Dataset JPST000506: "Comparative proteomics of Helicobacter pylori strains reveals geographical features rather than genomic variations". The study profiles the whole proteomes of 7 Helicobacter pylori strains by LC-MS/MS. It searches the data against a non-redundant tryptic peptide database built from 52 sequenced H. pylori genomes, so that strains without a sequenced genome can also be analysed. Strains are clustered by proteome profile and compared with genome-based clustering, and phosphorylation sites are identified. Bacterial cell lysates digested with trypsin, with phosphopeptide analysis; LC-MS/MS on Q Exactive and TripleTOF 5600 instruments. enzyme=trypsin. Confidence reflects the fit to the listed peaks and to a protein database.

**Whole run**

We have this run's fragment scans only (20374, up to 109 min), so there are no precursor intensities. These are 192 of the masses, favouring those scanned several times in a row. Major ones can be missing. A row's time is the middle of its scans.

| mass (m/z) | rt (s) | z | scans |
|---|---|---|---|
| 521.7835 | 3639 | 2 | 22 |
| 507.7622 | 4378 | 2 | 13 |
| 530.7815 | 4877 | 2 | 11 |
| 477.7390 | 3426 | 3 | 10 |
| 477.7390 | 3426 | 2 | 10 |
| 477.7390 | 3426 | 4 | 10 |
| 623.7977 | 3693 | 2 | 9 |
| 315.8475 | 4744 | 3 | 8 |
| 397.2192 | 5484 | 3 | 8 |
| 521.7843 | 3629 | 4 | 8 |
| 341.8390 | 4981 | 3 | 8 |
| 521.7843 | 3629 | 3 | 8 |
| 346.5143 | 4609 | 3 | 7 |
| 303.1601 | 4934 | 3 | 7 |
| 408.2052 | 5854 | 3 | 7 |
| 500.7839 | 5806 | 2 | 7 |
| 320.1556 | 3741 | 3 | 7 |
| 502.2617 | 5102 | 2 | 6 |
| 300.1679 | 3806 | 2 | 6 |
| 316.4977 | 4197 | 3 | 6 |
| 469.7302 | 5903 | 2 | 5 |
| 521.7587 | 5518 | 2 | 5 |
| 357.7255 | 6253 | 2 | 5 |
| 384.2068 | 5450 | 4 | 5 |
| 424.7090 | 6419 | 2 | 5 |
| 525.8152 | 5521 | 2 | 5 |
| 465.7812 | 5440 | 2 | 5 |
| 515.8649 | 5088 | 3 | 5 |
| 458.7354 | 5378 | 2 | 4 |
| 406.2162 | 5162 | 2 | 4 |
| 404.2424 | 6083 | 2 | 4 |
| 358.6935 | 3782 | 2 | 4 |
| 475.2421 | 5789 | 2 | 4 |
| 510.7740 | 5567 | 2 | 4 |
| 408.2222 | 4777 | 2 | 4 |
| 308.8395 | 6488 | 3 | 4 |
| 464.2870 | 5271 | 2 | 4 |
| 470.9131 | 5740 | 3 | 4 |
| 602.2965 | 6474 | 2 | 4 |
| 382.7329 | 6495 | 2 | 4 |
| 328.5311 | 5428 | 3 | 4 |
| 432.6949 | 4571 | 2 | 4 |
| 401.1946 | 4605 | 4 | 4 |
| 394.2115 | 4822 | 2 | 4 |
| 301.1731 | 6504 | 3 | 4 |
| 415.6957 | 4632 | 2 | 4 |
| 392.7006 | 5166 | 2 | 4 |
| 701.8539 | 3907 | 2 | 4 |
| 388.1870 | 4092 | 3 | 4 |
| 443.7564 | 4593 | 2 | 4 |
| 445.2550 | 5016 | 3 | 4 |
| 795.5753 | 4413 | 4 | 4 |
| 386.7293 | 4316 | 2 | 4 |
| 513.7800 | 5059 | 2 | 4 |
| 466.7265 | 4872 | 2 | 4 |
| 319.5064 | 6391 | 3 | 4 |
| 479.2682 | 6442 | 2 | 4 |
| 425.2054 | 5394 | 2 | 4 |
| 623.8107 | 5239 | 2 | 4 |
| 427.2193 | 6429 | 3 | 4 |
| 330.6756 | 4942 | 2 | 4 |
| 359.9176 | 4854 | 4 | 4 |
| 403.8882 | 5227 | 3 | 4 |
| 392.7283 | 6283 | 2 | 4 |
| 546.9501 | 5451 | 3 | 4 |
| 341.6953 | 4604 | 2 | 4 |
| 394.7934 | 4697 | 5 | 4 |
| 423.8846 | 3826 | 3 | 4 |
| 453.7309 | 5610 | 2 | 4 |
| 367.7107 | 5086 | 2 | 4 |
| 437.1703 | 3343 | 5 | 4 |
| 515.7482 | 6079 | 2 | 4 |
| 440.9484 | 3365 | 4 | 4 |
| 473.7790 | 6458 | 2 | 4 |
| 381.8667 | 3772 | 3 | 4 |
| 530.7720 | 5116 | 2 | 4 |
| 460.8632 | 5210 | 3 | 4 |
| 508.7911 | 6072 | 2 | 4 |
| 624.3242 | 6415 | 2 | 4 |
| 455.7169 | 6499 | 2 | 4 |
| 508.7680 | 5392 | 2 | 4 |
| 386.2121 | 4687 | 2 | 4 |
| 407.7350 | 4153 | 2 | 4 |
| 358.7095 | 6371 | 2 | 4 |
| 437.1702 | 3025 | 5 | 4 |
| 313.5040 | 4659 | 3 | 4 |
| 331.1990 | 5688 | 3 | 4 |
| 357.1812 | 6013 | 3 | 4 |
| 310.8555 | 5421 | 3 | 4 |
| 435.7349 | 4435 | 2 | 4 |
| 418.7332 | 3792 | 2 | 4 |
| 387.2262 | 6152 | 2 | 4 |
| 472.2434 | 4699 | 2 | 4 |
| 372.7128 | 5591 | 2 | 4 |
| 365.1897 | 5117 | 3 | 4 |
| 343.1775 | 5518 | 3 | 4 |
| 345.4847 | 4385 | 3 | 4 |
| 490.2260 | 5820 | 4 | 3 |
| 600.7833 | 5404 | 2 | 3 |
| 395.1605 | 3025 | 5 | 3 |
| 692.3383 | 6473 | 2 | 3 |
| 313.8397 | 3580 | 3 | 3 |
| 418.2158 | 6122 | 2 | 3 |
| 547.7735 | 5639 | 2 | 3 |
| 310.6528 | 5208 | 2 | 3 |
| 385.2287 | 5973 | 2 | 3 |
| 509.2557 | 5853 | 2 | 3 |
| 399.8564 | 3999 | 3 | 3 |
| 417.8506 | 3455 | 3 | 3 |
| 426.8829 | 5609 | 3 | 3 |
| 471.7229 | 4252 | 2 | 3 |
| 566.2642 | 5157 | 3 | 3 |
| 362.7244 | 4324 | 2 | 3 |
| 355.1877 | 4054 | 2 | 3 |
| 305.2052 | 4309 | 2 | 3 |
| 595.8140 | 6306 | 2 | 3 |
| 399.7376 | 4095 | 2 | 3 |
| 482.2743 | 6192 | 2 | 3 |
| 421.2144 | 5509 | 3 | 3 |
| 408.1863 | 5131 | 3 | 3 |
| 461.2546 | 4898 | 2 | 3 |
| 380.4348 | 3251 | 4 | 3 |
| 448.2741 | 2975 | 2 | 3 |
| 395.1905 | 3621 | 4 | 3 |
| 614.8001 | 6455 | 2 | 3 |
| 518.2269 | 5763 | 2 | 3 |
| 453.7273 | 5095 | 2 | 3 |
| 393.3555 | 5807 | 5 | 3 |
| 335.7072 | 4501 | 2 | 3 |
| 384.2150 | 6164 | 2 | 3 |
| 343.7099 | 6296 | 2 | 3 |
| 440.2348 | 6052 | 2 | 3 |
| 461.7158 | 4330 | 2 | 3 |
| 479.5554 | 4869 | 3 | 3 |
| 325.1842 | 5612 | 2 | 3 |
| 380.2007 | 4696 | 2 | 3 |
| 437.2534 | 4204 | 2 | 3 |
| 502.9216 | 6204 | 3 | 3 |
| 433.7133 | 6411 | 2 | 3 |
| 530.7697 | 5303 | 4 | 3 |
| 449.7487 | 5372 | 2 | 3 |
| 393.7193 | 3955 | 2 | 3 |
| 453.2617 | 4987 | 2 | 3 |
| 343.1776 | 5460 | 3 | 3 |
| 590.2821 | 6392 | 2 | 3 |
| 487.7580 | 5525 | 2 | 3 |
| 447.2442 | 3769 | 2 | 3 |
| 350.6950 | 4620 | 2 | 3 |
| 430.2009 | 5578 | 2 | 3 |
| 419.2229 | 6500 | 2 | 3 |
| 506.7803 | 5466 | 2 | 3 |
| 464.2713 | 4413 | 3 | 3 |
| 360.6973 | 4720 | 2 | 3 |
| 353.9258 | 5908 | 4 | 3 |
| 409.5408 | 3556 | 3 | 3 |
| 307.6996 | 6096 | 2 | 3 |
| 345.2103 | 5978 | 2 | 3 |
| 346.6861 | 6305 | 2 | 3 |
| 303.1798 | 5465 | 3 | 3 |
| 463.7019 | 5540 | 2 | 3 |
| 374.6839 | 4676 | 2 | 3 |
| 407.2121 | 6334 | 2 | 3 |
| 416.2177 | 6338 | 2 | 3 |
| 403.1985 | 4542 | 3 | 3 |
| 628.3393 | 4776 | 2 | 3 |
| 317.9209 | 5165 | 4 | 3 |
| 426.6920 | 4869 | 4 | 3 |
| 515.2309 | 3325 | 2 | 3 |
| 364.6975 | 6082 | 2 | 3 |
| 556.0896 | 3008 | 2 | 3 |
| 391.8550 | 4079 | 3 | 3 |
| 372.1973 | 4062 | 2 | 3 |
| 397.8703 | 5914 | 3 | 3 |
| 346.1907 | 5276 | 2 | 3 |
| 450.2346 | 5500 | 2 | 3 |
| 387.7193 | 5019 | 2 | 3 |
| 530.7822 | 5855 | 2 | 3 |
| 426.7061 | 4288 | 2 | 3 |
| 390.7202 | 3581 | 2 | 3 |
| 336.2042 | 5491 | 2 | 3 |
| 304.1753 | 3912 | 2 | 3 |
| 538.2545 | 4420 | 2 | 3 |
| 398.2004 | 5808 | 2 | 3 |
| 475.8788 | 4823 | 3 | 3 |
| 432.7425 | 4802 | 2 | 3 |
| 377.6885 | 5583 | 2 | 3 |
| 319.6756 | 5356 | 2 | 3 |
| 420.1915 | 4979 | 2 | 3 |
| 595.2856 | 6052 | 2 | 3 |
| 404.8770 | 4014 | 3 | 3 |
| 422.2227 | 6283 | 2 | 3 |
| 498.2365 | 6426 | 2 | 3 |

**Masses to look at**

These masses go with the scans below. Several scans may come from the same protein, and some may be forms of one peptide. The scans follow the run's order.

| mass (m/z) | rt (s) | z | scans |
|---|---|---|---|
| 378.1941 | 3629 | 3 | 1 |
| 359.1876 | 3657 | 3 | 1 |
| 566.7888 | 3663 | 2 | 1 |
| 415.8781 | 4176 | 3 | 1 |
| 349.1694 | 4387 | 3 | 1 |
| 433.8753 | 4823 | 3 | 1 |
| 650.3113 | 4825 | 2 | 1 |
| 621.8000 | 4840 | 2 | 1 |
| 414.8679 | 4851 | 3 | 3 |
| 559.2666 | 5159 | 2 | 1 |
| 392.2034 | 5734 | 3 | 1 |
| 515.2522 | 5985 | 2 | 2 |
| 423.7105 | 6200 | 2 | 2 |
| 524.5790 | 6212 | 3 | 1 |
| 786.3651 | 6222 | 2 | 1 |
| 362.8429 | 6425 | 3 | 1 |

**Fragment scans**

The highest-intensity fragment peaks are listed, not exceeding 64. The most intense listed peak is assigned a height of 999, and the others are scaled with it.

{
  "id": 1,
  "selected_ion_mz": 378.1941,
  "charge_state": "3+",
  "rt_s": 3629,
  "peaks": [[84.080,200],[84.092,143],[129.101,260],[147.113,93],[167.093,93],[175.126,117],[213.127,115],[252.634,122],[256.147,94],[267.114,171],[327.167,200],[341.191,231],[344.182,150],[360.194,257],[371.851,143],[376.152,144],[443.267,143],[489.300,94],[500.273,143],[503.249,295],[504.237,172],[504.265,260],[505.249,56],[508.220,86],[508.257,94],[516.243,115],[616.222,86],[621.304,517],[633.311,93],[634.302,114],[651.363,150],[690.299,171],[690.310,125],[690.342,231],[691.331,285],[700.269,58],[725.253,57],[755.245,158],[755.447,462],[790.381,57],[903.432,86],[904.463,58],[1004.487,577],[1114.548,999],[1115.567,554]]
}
Ions assigned: 147.11 = y1 +K; 341.19 = y2 +H[+57.0215]; 504.27 = y3 +Y; 252.63 = y3++; 633.31 = y4 +E; 690.31 = y5 +G; 903.43 = y8 +GGV; 1004.49 = y9 +T; 443.27 = b5; 500.27 = b6 +G; 129.10 = y1-H2O; 213.13 = b2-NH3; 327.17 = b4-NH3; 84.08 = imm(K-NH3)
ID: KTGGVGEYH[+57.0215]K (strong)

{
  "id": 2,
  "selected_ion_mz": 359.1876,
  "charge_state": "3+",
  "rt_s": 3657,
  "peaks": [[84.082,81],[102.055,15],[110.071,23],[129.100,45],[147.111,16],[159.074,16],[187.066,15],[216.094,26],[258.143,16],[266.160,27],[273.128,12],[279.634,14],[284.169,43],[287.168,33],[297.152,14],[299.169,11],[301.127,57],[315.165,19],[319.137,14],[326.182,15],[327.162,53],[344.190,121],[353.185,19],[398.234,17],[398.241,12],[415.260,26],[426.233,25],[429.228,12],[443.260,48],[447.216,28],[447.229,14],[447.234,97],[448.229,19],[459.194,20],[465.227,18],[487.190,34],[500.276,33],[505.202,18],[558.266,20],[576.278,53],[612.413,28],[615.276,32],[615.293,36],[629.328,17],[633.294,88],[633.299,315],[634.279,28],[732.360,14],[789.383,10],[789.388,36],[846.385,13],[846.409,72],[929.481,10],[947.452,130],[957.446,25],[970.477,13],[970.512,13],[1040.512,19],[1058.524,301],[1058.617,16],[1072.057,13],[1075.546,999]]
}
Compared with scan 1, the neutral mass is about 57.02 Da lighter. The peaks in common include scan 1's b5, b6 and y1. Shifted by that mass: scan 1's y2 to 284.17, y3 to 447.23, y4 to 576.28, y5 to 633.30, y8 to 846.41.
Ions assigned: 147.11 = y1 +K; 284.17 = y2 +H; 447.23 = y3 +Y; 576.28 = y4 +E; 633.30 = y5 +G; 732.36 = y6 +V; 789.39 = y7 +G; 846.41 = y8 +G; 947.45 = y9 +T; 287.17 = b3 +KTG; 344.19 = b4 +G; 443.26 = b5 +V; 500.28 = b6 +G; 629.33 = b7 +E; 315.17 = b7++; 465.23 = b9++ +YH; 129.10 = y1-H2O; 266.16 = y2-H2O; 558.27 = y4-H2O; 279.63 = y4-H2O++; 615.29 = y5-H2O; 326.18 = b4-H2O; 327.16 = b4-NH3; 426.23 = b5-NH3; 353.19 = parent-H2O+++; 1075.55 = parent; 487.19 = int GEYH; 84.08 = imm(K-NH3); 102.06 = imm(E); 110.07 = imm(H)
ID: KTGGVGEYHK (very strong)

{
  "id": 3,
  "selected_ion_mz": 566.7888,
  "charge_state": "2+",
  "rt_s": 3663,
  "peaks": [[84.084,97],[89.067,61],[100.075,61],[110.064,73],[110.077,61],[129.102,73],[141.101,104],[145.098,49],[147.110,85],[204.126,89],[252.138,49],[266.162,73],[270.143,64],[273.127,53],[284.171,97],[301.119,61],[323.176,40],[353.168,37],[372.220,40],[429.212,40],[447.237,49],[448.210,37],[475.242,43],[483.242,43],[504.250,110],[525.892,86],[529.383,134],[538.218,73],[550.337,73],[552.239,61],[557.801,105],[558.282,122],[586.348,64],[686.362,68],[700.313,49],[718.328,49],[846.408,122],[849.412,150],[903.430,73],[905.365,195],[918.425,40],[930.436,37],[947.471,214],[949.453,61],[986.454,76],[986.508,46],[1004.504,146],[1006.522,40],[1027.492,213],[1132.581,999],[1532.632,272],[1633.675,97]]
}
Against scan 2, this peptide measures about 57.02 Da heavier. The peaks in common include that scan's y1, y2, y3, y8 and y9.
Ions assigned: 147.11 = y1 +K; 284.17 = y2 +H; 447.24 = y3 +Y; 846.41 = y8; 947.47 = y9 +T; 849.41 = b8; 986.45 = b9 +H; 129.10 = y1-H2O; 266.16 = y2-H2O; 930.44 = y9-NH3; 270.14 = b2-NH3; 558.28 = parent-NH3++
ID: [+57.0215]-KTGGVGEYHK (weak) or K[+57.0215]TGGVGEYHK (very weak)

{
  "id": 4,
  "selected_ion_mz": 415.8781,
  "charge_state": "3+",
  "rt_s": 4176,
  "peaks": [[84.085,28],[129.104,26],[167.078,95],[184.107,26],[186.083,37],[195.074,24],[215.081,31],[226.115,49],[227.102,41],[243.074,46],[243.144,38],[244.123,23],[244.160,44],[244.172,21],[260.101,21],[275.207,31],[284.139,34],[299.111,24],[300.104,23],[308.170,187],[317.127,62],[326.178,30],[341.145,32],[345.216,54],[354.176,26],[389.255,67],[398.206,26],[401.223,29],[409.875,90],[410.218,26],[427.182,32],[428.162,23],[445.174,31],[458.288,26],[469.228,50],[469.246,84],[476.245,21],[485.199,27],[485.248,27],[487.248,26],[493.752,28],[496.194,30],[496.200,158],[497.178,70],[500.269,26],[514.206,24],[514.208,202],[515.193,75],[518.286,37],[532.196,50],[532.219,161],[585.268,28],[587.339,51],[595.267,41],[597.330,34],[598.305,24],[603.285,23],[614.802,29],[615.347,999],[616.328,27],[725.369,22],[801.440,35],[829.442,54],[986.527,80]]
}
Ions assigned: 275.21 = y2 +KK; 389.26 = y3 +N; 518.29 = y4 +E; 615.35 = y5 +P; 801.44 = y7 +SV; 401.22 = y7++; 986.53 = y9 +GQ; 260.10 = b2 +QM; 317.13 = b3 +G; 532.22 = b5 +QS; 597.33 = y5-H2O; 485.25 = y9-NH3++; 299.11 = b3-H2O; 300.10 = b3-NH3; 427.18 = b4-H2O; 428.16 = b4-NH3; 514.21 = b5-H2O; 515.19 = b5-NH3; 409.88 = parent-H2O+++; 227.10 = int PE; 243.14 = int NK; 341.15 = int PEN
ID: QMGQSVPENKK (very strong)

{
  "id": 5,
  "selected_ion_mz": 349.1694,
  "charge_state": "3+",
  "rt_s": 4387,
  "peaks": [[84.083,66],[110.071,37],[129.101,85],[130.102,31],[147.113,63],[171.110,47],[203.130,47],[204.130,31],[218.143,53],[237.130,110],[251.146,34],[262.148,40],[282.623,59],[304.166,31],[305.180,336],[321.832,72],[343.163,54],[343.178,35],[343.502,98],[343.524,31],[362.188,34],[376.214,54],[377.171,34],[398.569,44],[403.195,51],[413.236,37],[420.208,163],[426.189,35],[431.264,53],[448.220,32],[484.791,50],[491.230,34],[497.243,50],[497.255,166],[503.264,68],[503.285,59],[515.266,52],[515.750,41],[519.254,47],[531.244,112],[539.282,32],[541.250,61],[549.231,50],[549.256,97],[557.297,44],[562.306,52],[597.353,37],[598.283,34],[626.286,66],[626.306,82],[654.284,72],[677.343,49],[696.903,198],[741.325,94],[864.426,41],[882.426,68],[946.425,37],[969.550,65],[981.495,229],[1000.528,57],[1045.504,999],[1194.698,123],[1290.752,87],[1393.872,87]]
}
Ions assigned: 147.11 = y1 +K; 305.18 = y3 +SA; 420.21 = y4 +D; 549.26 = y5 +E; 946.43 = y8 +HLM[+15.9949]; 237.13 = b2 +VH; 497.26 = b4 +LM[+15.9949]; 626.31 = b5 +E; 741.33 = b6 +D; 129.10 = y1-H2O; 531.24 = y5-H2O; 343.16 = parent-H2O+++; 343.50 = parent-NH3+++; 1045.50 = parent; 110.07 = imm(H)
ID: VHLM[+15.9949]EDSAK (very strong)

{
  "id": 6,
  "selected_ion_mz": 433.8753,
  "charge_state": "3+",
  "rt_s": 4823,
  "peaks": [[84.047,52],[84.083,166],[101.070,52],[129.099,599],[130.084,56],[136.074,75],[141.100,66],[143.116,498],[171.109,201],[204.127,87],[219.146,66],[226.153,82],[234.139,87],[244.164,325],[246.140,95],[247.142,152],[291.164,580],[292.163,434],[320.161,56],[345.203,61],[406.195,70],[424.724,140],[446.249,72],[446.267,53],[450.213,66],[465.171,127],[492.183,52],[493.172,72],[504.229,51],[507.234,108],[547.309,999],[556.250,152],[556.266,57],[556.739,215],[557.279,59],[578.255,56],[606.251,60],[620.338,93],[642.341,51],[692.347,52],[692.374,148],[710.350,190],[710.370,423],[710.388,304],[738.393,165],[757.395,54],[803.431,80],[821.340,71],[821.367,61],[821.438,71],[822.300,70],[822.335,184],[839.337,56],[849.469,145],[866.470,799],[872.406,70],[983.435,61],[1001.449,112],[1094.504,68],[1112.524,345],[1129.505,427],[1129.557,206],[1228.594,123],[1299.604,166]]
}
Ions assigned: 406.20 = y3 +D[+57.0215]SK; 507.23 = y4 +T; 757.40 = y6 +HI; 872.41 = y7 +D; 1001.45 = y8 +E; 1129.51 = y9 +Q; 1228.59 = y10 +V; 171.11 = b2 +AV; 130.08 = y1-NH3; 983.44 = y8-H2O; 556.25 = y9-H2O++; 556.74 = y9-NH3++; 143.12 = a2; 1299.60 = parent; 101.07 = imm(Q)
ID: AVQEDHITD[+57.0215]SK (very weak) or AVQEDH[+57.0215]ITDSK (very weak) or AVQEDHITDSK[+57.0215] (very weak)

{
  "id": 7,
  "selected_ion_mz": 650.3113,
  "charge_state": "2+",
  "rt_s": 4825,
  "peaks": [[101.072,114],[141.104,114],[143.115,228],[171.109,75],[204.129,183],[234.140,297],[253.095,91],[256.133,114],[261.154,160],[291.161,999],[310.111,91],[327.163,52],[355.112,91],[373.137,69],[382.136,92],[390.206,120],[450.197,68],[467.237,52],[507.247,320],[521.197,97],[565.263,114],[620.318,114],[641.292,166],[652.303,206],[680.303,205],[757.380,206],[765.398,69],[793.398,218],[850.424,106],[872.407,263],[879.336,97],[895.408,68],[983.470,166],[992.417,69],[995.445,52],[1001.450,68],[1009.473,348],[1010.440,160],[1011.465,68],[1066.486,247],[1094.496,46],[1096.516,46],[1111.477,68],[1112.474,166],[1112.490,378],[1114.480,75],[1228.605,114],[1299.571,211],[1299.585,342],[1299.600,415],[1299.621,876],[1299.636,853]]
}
Ions assigned: 291.16 = y2 +SK[+57.0215]; 507.25 = y4 +TD; 620.32 = y5 +I; 757.38 = y6 +H; 872.41 = y7 +D; 1001.45 = y8 +E; 565.26 = y9++ +Q; 1228.61 = y10 +V; 680.30 = b6; 793.40 = b7 +I; 1009.47 = b9 +TD; 1112.49 = y9-NH3; 992.42 = b9-NH3; 652.30 = a6; 1299.62 = parent; 373.14 = int QED; 382.14 = int EDH; 101.07 = imm(Q)
ID: AVQEDHITDSK[+57.0215] (weak) or AVQEDHITD[+57.0215]SK (very weak)

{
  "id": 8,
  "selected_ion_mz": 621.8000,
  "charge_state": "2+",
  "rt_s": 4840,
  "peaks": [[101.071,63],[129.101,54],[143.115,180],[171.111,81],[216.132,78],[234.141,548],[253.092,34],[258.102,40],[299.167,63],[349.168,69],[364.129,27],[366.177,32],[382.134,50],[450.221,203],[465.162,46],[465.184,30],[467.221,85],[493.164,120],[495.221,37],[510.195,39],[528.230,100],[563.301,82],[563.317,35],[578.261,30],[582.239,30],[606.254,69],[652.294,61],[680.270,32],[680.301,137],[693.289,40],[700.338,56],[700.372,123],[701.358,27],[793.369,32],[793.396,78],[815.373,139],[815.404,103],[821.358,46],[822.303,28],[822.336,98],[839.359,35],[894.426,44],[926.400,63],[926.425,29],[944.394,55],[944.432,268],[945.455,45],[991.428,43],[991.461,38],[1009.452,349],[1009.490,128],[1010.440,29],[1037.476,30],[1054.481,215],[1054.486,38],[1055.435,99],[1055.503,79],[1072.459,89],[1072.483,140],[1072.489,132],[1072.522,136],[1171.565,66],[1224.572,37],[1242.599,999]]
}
Ions assigned: 234.14 = y2 +SK; 349.17 = y3 +D; 450.22 = y4 +T; 563.30 = y5 +I; 700.37 = y6 +H; 815.40 = y7 +D; 944.43 = y8 +E; 1072.49 = y9 +Q; 1171.57 = y10 +V; 171.11 = b2 +AV; 299.17 = b3 +Q; 680.30 = b6 +EDH; 793.40 = b7 +I; 894.43 = b8 +T; 1009.45 = b9 +D; 129.10 = y1-H2O; 216.13 = y2-H2O; 926.43 = y8-H2O; 1054.48 = y9-H2O; 528.23 = y9-NH3++; 991.46 = b9-H2O; 143.12 = a2; 1242.60 = parent; 253.09 = int DH; 366.18 = int DHI; 382.13 = int EDH; 467.22 = int DHIT; 495.22 = int EDHI; 510.20 = int QEDH; 101.07 = imm(Q)
ID: AVQEDHITDSK (very strong)

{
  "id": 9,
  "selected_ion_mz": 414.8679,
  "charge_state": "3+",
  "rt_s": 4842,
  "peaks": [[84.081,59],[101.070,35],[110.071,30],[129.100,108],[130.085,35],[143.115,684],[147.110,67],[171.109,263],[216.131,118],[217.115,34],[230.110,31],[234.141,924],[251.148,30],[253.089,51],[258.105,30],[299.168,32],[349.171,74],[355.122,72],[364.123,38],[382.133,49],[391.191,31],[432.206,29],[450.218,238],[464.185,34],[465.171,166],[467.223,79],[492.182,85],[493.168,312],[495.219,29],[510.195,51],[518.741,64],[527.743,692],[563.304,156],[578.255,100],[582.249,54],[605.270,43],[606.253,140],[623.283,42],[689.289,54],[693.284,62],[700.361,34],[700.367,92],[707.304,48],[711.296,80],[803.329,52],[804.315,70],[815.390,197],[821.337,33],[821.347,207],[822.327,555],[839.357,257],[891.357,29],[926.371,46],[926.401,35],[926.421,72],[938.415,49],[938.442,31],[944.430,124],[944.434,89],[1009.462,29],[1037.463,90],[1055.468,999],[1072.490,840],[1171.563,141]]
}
Same neutral mass as scan 8, at another charge and at about the same time. The peaks in common include scan 8's y3, y4, y5, y6, y7, y8, y9 and y10.
Ions assigned: 147.11 = y1 +K; 234.14 = y2 +S; 349.17 = y3 +D; 450.22 = y4 +T; 563.30 = y5 +I; 700.36 = y6 +H; 815.39 = y7 +D; 944.43 = y8 +E; 1072.49 = y9 +Q; 1171.56 = y10 +V; 391.19 = y10+++; 171.11 = b2 +AV; 299.17 = b3 +Q; 1009.46 = b9; 129.10 = y1-H2O; 130.09 = y1-NH3; 216.13 = y2-H2O; 217.12 = y2-NH3; 432.21 = y4-H2O; 926.42 = y8-H2O; 1055.47 = y9-NH3; 527.74 = y9-H2O++; 251.15 = int HI; 364.12 = int EDH-H2O; 382.13 = int EDH; 467.22 = int DHIT; 495.22 = int EDHI; 510.20 = int QEDH; 84.08 = imm(K-NH3); 101.07 = imm(Q); 110.07 = imm(H)
ID: AVQEDHITDSK (very strong)

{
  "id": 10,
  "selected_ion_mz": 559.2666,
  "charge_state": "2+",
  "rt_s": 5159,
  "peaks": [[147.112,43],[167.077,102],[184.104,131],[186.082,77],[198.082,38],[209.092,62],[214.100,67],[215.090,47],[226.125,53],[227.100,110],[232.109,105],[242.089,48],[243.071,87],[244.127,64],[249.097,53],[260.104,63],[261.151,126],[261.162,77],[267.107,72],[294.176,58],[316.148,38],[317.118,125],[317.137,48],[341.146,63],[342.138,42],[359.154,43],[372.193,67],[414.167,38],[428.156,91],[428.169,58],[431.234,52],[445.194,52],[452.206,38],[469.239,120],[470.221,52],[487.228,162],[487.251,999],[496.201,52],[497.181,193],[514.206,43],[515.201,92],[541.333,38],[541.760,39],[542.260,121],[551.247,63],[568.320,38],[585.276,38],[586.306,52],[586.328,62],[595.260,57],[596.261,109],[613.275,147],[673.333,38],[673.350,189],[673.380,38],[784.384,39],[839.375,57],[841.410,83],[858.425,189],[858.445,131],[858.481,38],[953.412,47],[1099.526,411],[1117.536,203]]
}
Compared with scan 4, this peptide measures about 128.09 Da lighter. Recurring here: that scan's b2. Shifted by that mass: that scan's y2 to 147.11 (y1 here), y5 to 487.25 (y4 here), y7 to 673.35 (y6 here), y9 to 858.43 (y8 here).
Ions assigned: 147.11 = y1 +K; 261.15 = y2 +N; 487.25 = y4 +PE; 586.33 = y5 +V; 673.35 = y6 +S; 858.43 = y8 +GQ; 260.10 = b2 +QM; 445.19 = b4 +GQ; 244.13 = y2-NH3; 372.19 = y3-H2O; 469.24 = y4-H2O; 470.22 = y4-NH3; 568.32 = y5-H2O; 784.38 = y7-NH3; 841.41 = y8-NH3; 428.16 = b4-NH3; 514.21 = b5-H2O; 515.20 = b5-NH3; 613.28 = b6-H2O; 839.38 = b8-H2O; 953.41 = b9-H2O; 232.11 = a2; 209.09 = int PE-H2O; 227.10 = int PE; 341.15 = int PEN
ID: QMGQSVPENK (very strong)

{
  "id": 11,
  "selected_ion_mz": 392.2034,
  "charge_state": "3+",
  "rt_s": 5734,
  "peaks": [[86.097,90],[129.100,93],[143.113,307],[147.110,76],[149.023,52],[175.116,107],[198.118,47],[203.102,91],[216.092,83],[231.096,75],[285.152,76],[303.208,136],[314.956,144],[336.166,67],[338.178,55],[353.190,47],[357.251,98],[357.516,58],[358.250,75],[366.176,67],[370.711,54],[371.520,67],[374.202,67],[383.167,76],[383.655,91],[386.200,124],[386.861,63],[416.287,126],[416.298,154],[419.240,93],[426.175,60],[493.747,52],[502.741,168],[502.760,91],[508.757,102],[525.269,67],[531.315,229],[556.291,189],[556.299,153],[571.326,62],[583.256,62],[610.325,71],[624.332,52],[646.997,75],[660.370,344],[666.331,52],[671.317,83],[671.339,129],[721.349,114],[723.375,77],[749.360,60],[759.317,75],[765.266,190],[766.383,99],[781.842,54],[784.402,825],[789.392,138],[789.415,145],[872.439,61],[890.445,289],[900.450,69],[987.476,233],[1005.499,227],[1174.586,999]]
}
Ions assigned: 175.12 = y1 +R; 303.21 = y2 +K; 416.30 = y3 +I; 531.32 = y4 +D; 660.37 = y5 +E; 789.42 = y6 +E; 890.45 = y7 +T; 502.76 = y8++ +N; 285.15 = b2 +[+57.0215]-IN; 386.20 = b3 +T; 759.32 = b6 +EED; 872.44 = y7-H2O; 987.48 = y8-NH3; 493.75 = y8-H2O++; 86.10 = imm(L/I)
ID: [+57.0215]-INTEEDIKR (strong)

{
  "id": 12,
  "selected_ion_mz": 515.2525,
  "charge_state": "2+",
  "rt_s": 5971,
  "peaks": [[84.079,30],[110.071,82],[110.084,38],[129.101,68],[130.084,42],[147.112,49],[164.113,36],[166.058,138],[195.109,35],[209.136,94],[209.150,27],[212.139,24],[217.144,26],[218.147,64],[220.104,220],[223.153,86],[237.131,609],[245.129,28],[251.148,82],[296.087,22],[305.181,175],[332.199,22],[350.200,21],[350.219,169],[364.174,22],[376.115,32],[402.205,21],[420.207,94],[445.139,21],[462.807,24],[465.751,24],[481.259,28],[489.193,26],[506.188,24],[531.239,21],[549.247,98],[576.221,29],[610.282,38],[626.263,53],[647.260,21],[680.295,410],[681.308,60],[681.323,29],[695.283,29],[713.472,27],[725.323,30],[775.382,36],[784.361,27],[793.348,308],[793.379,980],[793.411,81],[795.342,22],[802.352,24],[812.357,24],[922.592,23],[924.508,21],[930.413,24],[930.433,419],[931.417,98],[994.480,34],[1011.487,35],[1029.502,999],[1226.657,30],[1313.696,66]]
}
Compared with scan 5, the neutral mass is about 16.00 Da lighter. Shared peaks include that scan's b2, y1, y3, y4 and y5. Shifted by that mass: that scan's b4 to 481.26, b6 to 725.32, y8 to 930.43.
Ions assigned: 147.11 = y1 +K; 218.15 = y2 +A; 305.18 = y3 +S; 420.21 = y4 +D; 549.25 = y5 +E; 680.30 = y6 +M; 793.38 = y7 +L; 930.43 = y8 +H; 237.13 = b2 +VH; 350.22 = b3 +L; 481.26 = b4 +M; 725.32 = b6 +ED; 812.36 = b7 +S; 129.10 = y1-H2O; 130.08 = y1-NH3; 402.21 = y4-H2O; 531.24 = y5-H2O; 209.14 = a2; 784.36 = a7; 1029.50 = parent; 223.15 = int HL-CO; 245.13 = int LM; 251.15 = int HL; 376.12 = int MED; 84.08 = imm(K-NH3); 110.07 = imm(H)
ID: VHLMEDSAK (very strong)

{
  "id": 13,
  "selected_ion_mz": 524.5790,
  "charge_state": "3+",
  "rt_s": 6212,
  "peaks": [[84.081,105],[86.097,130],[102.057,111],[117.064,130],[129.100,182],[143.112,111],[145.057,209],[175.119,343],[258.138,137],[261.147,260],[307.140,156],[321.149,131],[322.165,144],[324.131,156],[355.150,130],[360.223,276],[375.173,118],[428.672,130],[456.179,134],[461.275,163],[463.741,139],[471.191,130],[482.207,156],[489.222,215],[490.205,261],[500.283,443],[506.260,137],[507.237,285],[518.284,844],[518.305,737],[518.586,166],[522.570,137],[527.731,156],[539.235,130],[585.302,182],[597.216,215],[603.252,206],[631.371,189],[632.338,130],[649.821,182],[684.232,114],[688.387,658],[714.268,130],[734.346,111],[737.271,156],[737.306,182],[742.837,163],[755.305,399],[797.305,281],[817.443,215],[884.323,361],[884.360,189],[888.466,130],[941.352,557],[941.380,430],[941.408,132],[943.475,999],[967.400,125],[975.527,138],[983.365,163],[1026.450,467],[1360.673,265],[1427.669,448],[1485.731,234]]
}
Ions assigned: 360.22 = y3 +VNK; 461.28 = y4 +T; 518.28 = y5 +G; 631.37 = y6 +L; 688.39 = y7 +G; 817.44 = y8 +E; 755.31 = b7; 884.32 = b8 +E; 941.35 = b9 +G; 471.19 = b9++; 527.73 = b10++ +L; 500.28 = y5-H2O; 737.27 = b7-H2O; 518.59 = parent-H2O+++; 84.08 = imm(K-NH3); 86.10 = imm(L/I)
ID: NGEEHSTEGLGTVNK (strong)

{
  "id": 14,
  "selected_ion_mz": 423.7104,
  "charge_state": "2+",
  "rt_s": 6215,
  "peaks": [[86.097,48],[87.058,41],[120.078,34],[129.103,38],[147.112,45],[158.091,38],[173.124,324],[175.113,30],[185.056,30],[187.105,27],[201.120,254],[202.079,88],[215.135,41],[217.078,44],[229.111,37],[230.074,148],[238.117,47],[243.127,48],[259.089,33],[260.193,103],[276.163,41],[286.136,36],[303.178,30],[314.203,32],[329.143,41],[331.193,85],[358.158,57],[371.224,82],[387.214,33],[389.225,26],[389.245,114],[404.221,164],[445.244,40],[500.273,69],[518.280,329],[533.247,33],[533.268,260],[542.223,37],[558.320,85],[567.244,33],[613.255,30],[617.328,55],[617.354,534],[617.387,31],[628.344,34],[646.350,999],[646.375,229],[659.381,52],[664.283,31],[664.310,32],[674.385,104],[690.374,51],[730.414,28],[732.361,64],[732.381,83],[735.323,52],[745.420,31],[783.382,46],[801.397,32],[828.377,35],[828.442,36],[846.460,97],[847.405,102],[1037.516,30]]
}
Ions assigned: 147.11 = y1 +K; 260.19 = y2 +L; 389.25 = y3 +E; 518.28 = y4 +E; 617.35 = y5 +V; 732.38 = y6 +D; 230.07 = b2 +[+57.0215]-GD; 329.14 = b3 +V; 129.10 = y1-H2O; 371.22 = y3-H2O; 500.27 = y4-H2O; 202.08 = a2; 358.16 = int VEE; 86.10 = imm(L/I)
ID: [+57.0215]-GDVEELK (strong)

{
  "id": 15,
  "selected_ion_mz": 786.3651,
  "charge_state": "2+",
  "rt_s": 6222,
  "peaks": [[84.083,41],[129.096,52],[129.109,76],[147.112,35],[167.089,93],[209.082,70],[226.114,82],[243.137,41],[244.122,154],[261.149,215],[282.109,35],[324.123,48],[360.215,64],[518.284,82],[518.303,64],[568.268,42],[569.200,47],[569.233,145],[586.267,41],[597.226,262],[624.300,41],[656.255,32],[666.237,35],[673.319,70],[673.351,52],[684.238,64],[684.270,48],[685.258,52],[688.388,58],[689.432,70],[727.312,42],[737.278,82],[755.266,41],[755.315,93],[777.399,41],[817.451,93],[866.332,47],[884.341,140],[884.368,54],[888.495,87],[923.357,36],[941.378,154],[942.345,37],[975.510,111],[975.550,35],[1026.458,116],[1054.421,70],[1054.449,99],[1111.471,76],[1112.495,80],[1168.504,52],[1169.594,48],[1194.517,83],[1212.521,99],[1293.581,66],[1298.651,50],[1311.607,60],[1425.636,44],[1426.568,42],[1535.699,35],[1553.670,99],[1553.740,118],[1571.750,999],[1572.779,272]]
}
Same neutral mass as scan 13, at another charge and at about the same time. Recurring here: scan 13's b8, y5, y7 and y8.
Ions assigned: 147.11 = y1 +K; 518.28 = y5; 688.39 = y7 +GL; 817.45 = y8 +E; 884.34 = b8; 941.38 = b9 +G; 1054.45 = b10 +L; 1111.47 = b11 +G; 1212.52 = b12 +T; 1311.61 = b13 +V; 1425.64 = b14 +N; 737.28 = b7-H2O; 866.33 = b8-H2O; 923.36 = b9-H2O; 1194.52 = b12-H2O; 1293.58 = b13-H2O; 1026.46 = a10
ID: NGEEHSTEGLGTVNK (very strong)

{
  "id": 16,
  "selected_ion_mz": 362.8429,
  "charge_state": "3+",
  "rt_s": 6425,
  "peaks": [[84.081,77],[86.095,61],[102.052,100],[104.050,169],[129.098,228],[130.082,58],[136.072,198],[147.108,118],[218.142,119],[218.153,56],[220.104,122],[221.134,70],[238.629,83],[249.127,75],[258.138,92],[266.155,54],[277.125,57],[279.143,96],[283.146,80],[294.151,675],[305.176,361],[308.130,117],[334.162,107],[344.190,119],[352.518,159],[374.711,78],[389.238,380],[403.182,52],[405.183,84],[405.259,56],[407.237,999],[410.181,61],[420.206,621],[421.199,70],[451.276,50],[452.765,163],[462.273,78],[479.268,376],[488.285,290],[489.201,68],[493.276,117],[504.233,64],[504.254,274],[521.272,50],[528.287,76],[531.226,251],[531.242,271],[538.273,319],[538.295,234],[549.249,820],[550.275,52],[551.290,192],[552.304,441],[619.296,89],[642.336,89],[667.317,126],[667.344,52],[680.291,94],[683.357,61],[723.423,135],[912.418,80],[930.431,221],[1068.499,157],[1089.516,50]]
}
Compared with scan 12, this peptide measures about 57.02 Da heavier. The peaks in common include scan 12's y2, y3, y4, y5, y6 and y8. Moved by the same mass: that scan's b2 to 294.15, b3 to 407.24, b4 to 538.27.
Ions assigned: 218.15 = y2 +AK; 305.18 = y3 +S; 420.21 = y4 +D; 549.25 = y5 +E; 680.29 = y6 +M; 930.43 = y8 +HL; 294.15 = b2 +[+57.0215]-VH; 407.24 = b3 +L; 538.27 = b4 +M; 667.32 = b5 +E; 334.16 = b5++; 403.18 = y4-NH3; 531.24 = y5-H2O; 912.42 = y8-H2O; 266.16 = a2; 489.20 = int LMED; 84.08 = imm(K-NH3); 86.10 = imm(L/I); 104.05 = imm(M)
ID: [+57.0215]-VHLMEDSAK (moderate) or VH[+57.0215]LMEDSAK (very weak)

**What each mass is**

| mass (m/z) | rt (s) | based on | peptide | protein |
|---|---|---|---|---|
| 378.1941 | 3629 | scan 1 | KTGGVGEYH[+57.0215]K | Hemolysin (A0A1Q2RUL0) |
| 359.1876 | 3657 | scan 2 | KTGGVGEYHK | Hemolysin (A0A1Q2RUL0) |
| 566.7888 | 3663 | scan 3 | [+57.0215]-KTGGVGEYHK (uncertain) | Hemolysin (A0A1Q2RUL0), if the peptide is right |
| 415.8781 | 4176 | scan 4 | QMGQSVPENKK | htpG |
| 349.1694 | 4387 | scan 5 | VHLM[+15.9949]EDSAK | Hemolysin (A0A1Q2RUL0) |
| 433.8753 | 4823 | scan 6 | AVQEDHITD[+57.0215]SK (only a guess) | Hemolysin (A0A1Q2RUL0), if the peptide is right |
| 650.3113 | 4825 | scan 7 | AVQEDHITDSK[+57.0215] (uncertain) | Hemolysin (A0A1Q2RUL0), if the peptide is right |
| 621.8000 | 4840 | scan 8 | AVQEDHITDSK | Hemolysin (A0A1Q2RUL0) |
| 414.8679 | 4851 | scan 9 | AVQEDHITDSK | Hemolysin (A0A1Q2RUL0) |
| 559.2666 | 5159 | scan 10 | QMGQSVPENK | htpG |
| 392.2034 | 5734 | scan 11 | [+57.0215]-INTEEDIKR | nrdA |
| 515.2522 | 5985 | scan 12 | VHLMEDSAK | Hemolysin (A0A1Q2RUL0) |
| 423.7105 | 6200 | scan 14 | [+57.0215]-GDVEELK | Hemolysin (A0A1Q2RUL0) |
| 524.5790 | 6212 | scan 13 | NGEEHSTEGLGTVNK | a variant or close relative of Hemolysin (A0A1Q2RUL0) |
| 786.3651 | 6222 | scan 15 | NGEEHSTEGLGTVNK | a variant or close relative of Hemolysin (A0A1Q2RUL0) |
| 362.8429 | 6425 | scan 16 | [+57.0215]-VHLMEDSAK (site uncertain) | Hemolysin (A0A1Q2RUL0) |

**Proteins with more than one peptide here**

- Scans 1, 2, 5, 8, 9, 12, 13, 14, 15 and 16: 5 peptides of Hemolysin (F7218_05725, A0A1Q2RUL0) or of its close relatives. Scans 3, 6 and 7 may belong here too.
- Scans 4 and 10: 2 peptides of Chaperone protein HtpG (htpG, A0AAE7P6Z3). These scans cover residues 551-561 of its 621 residues.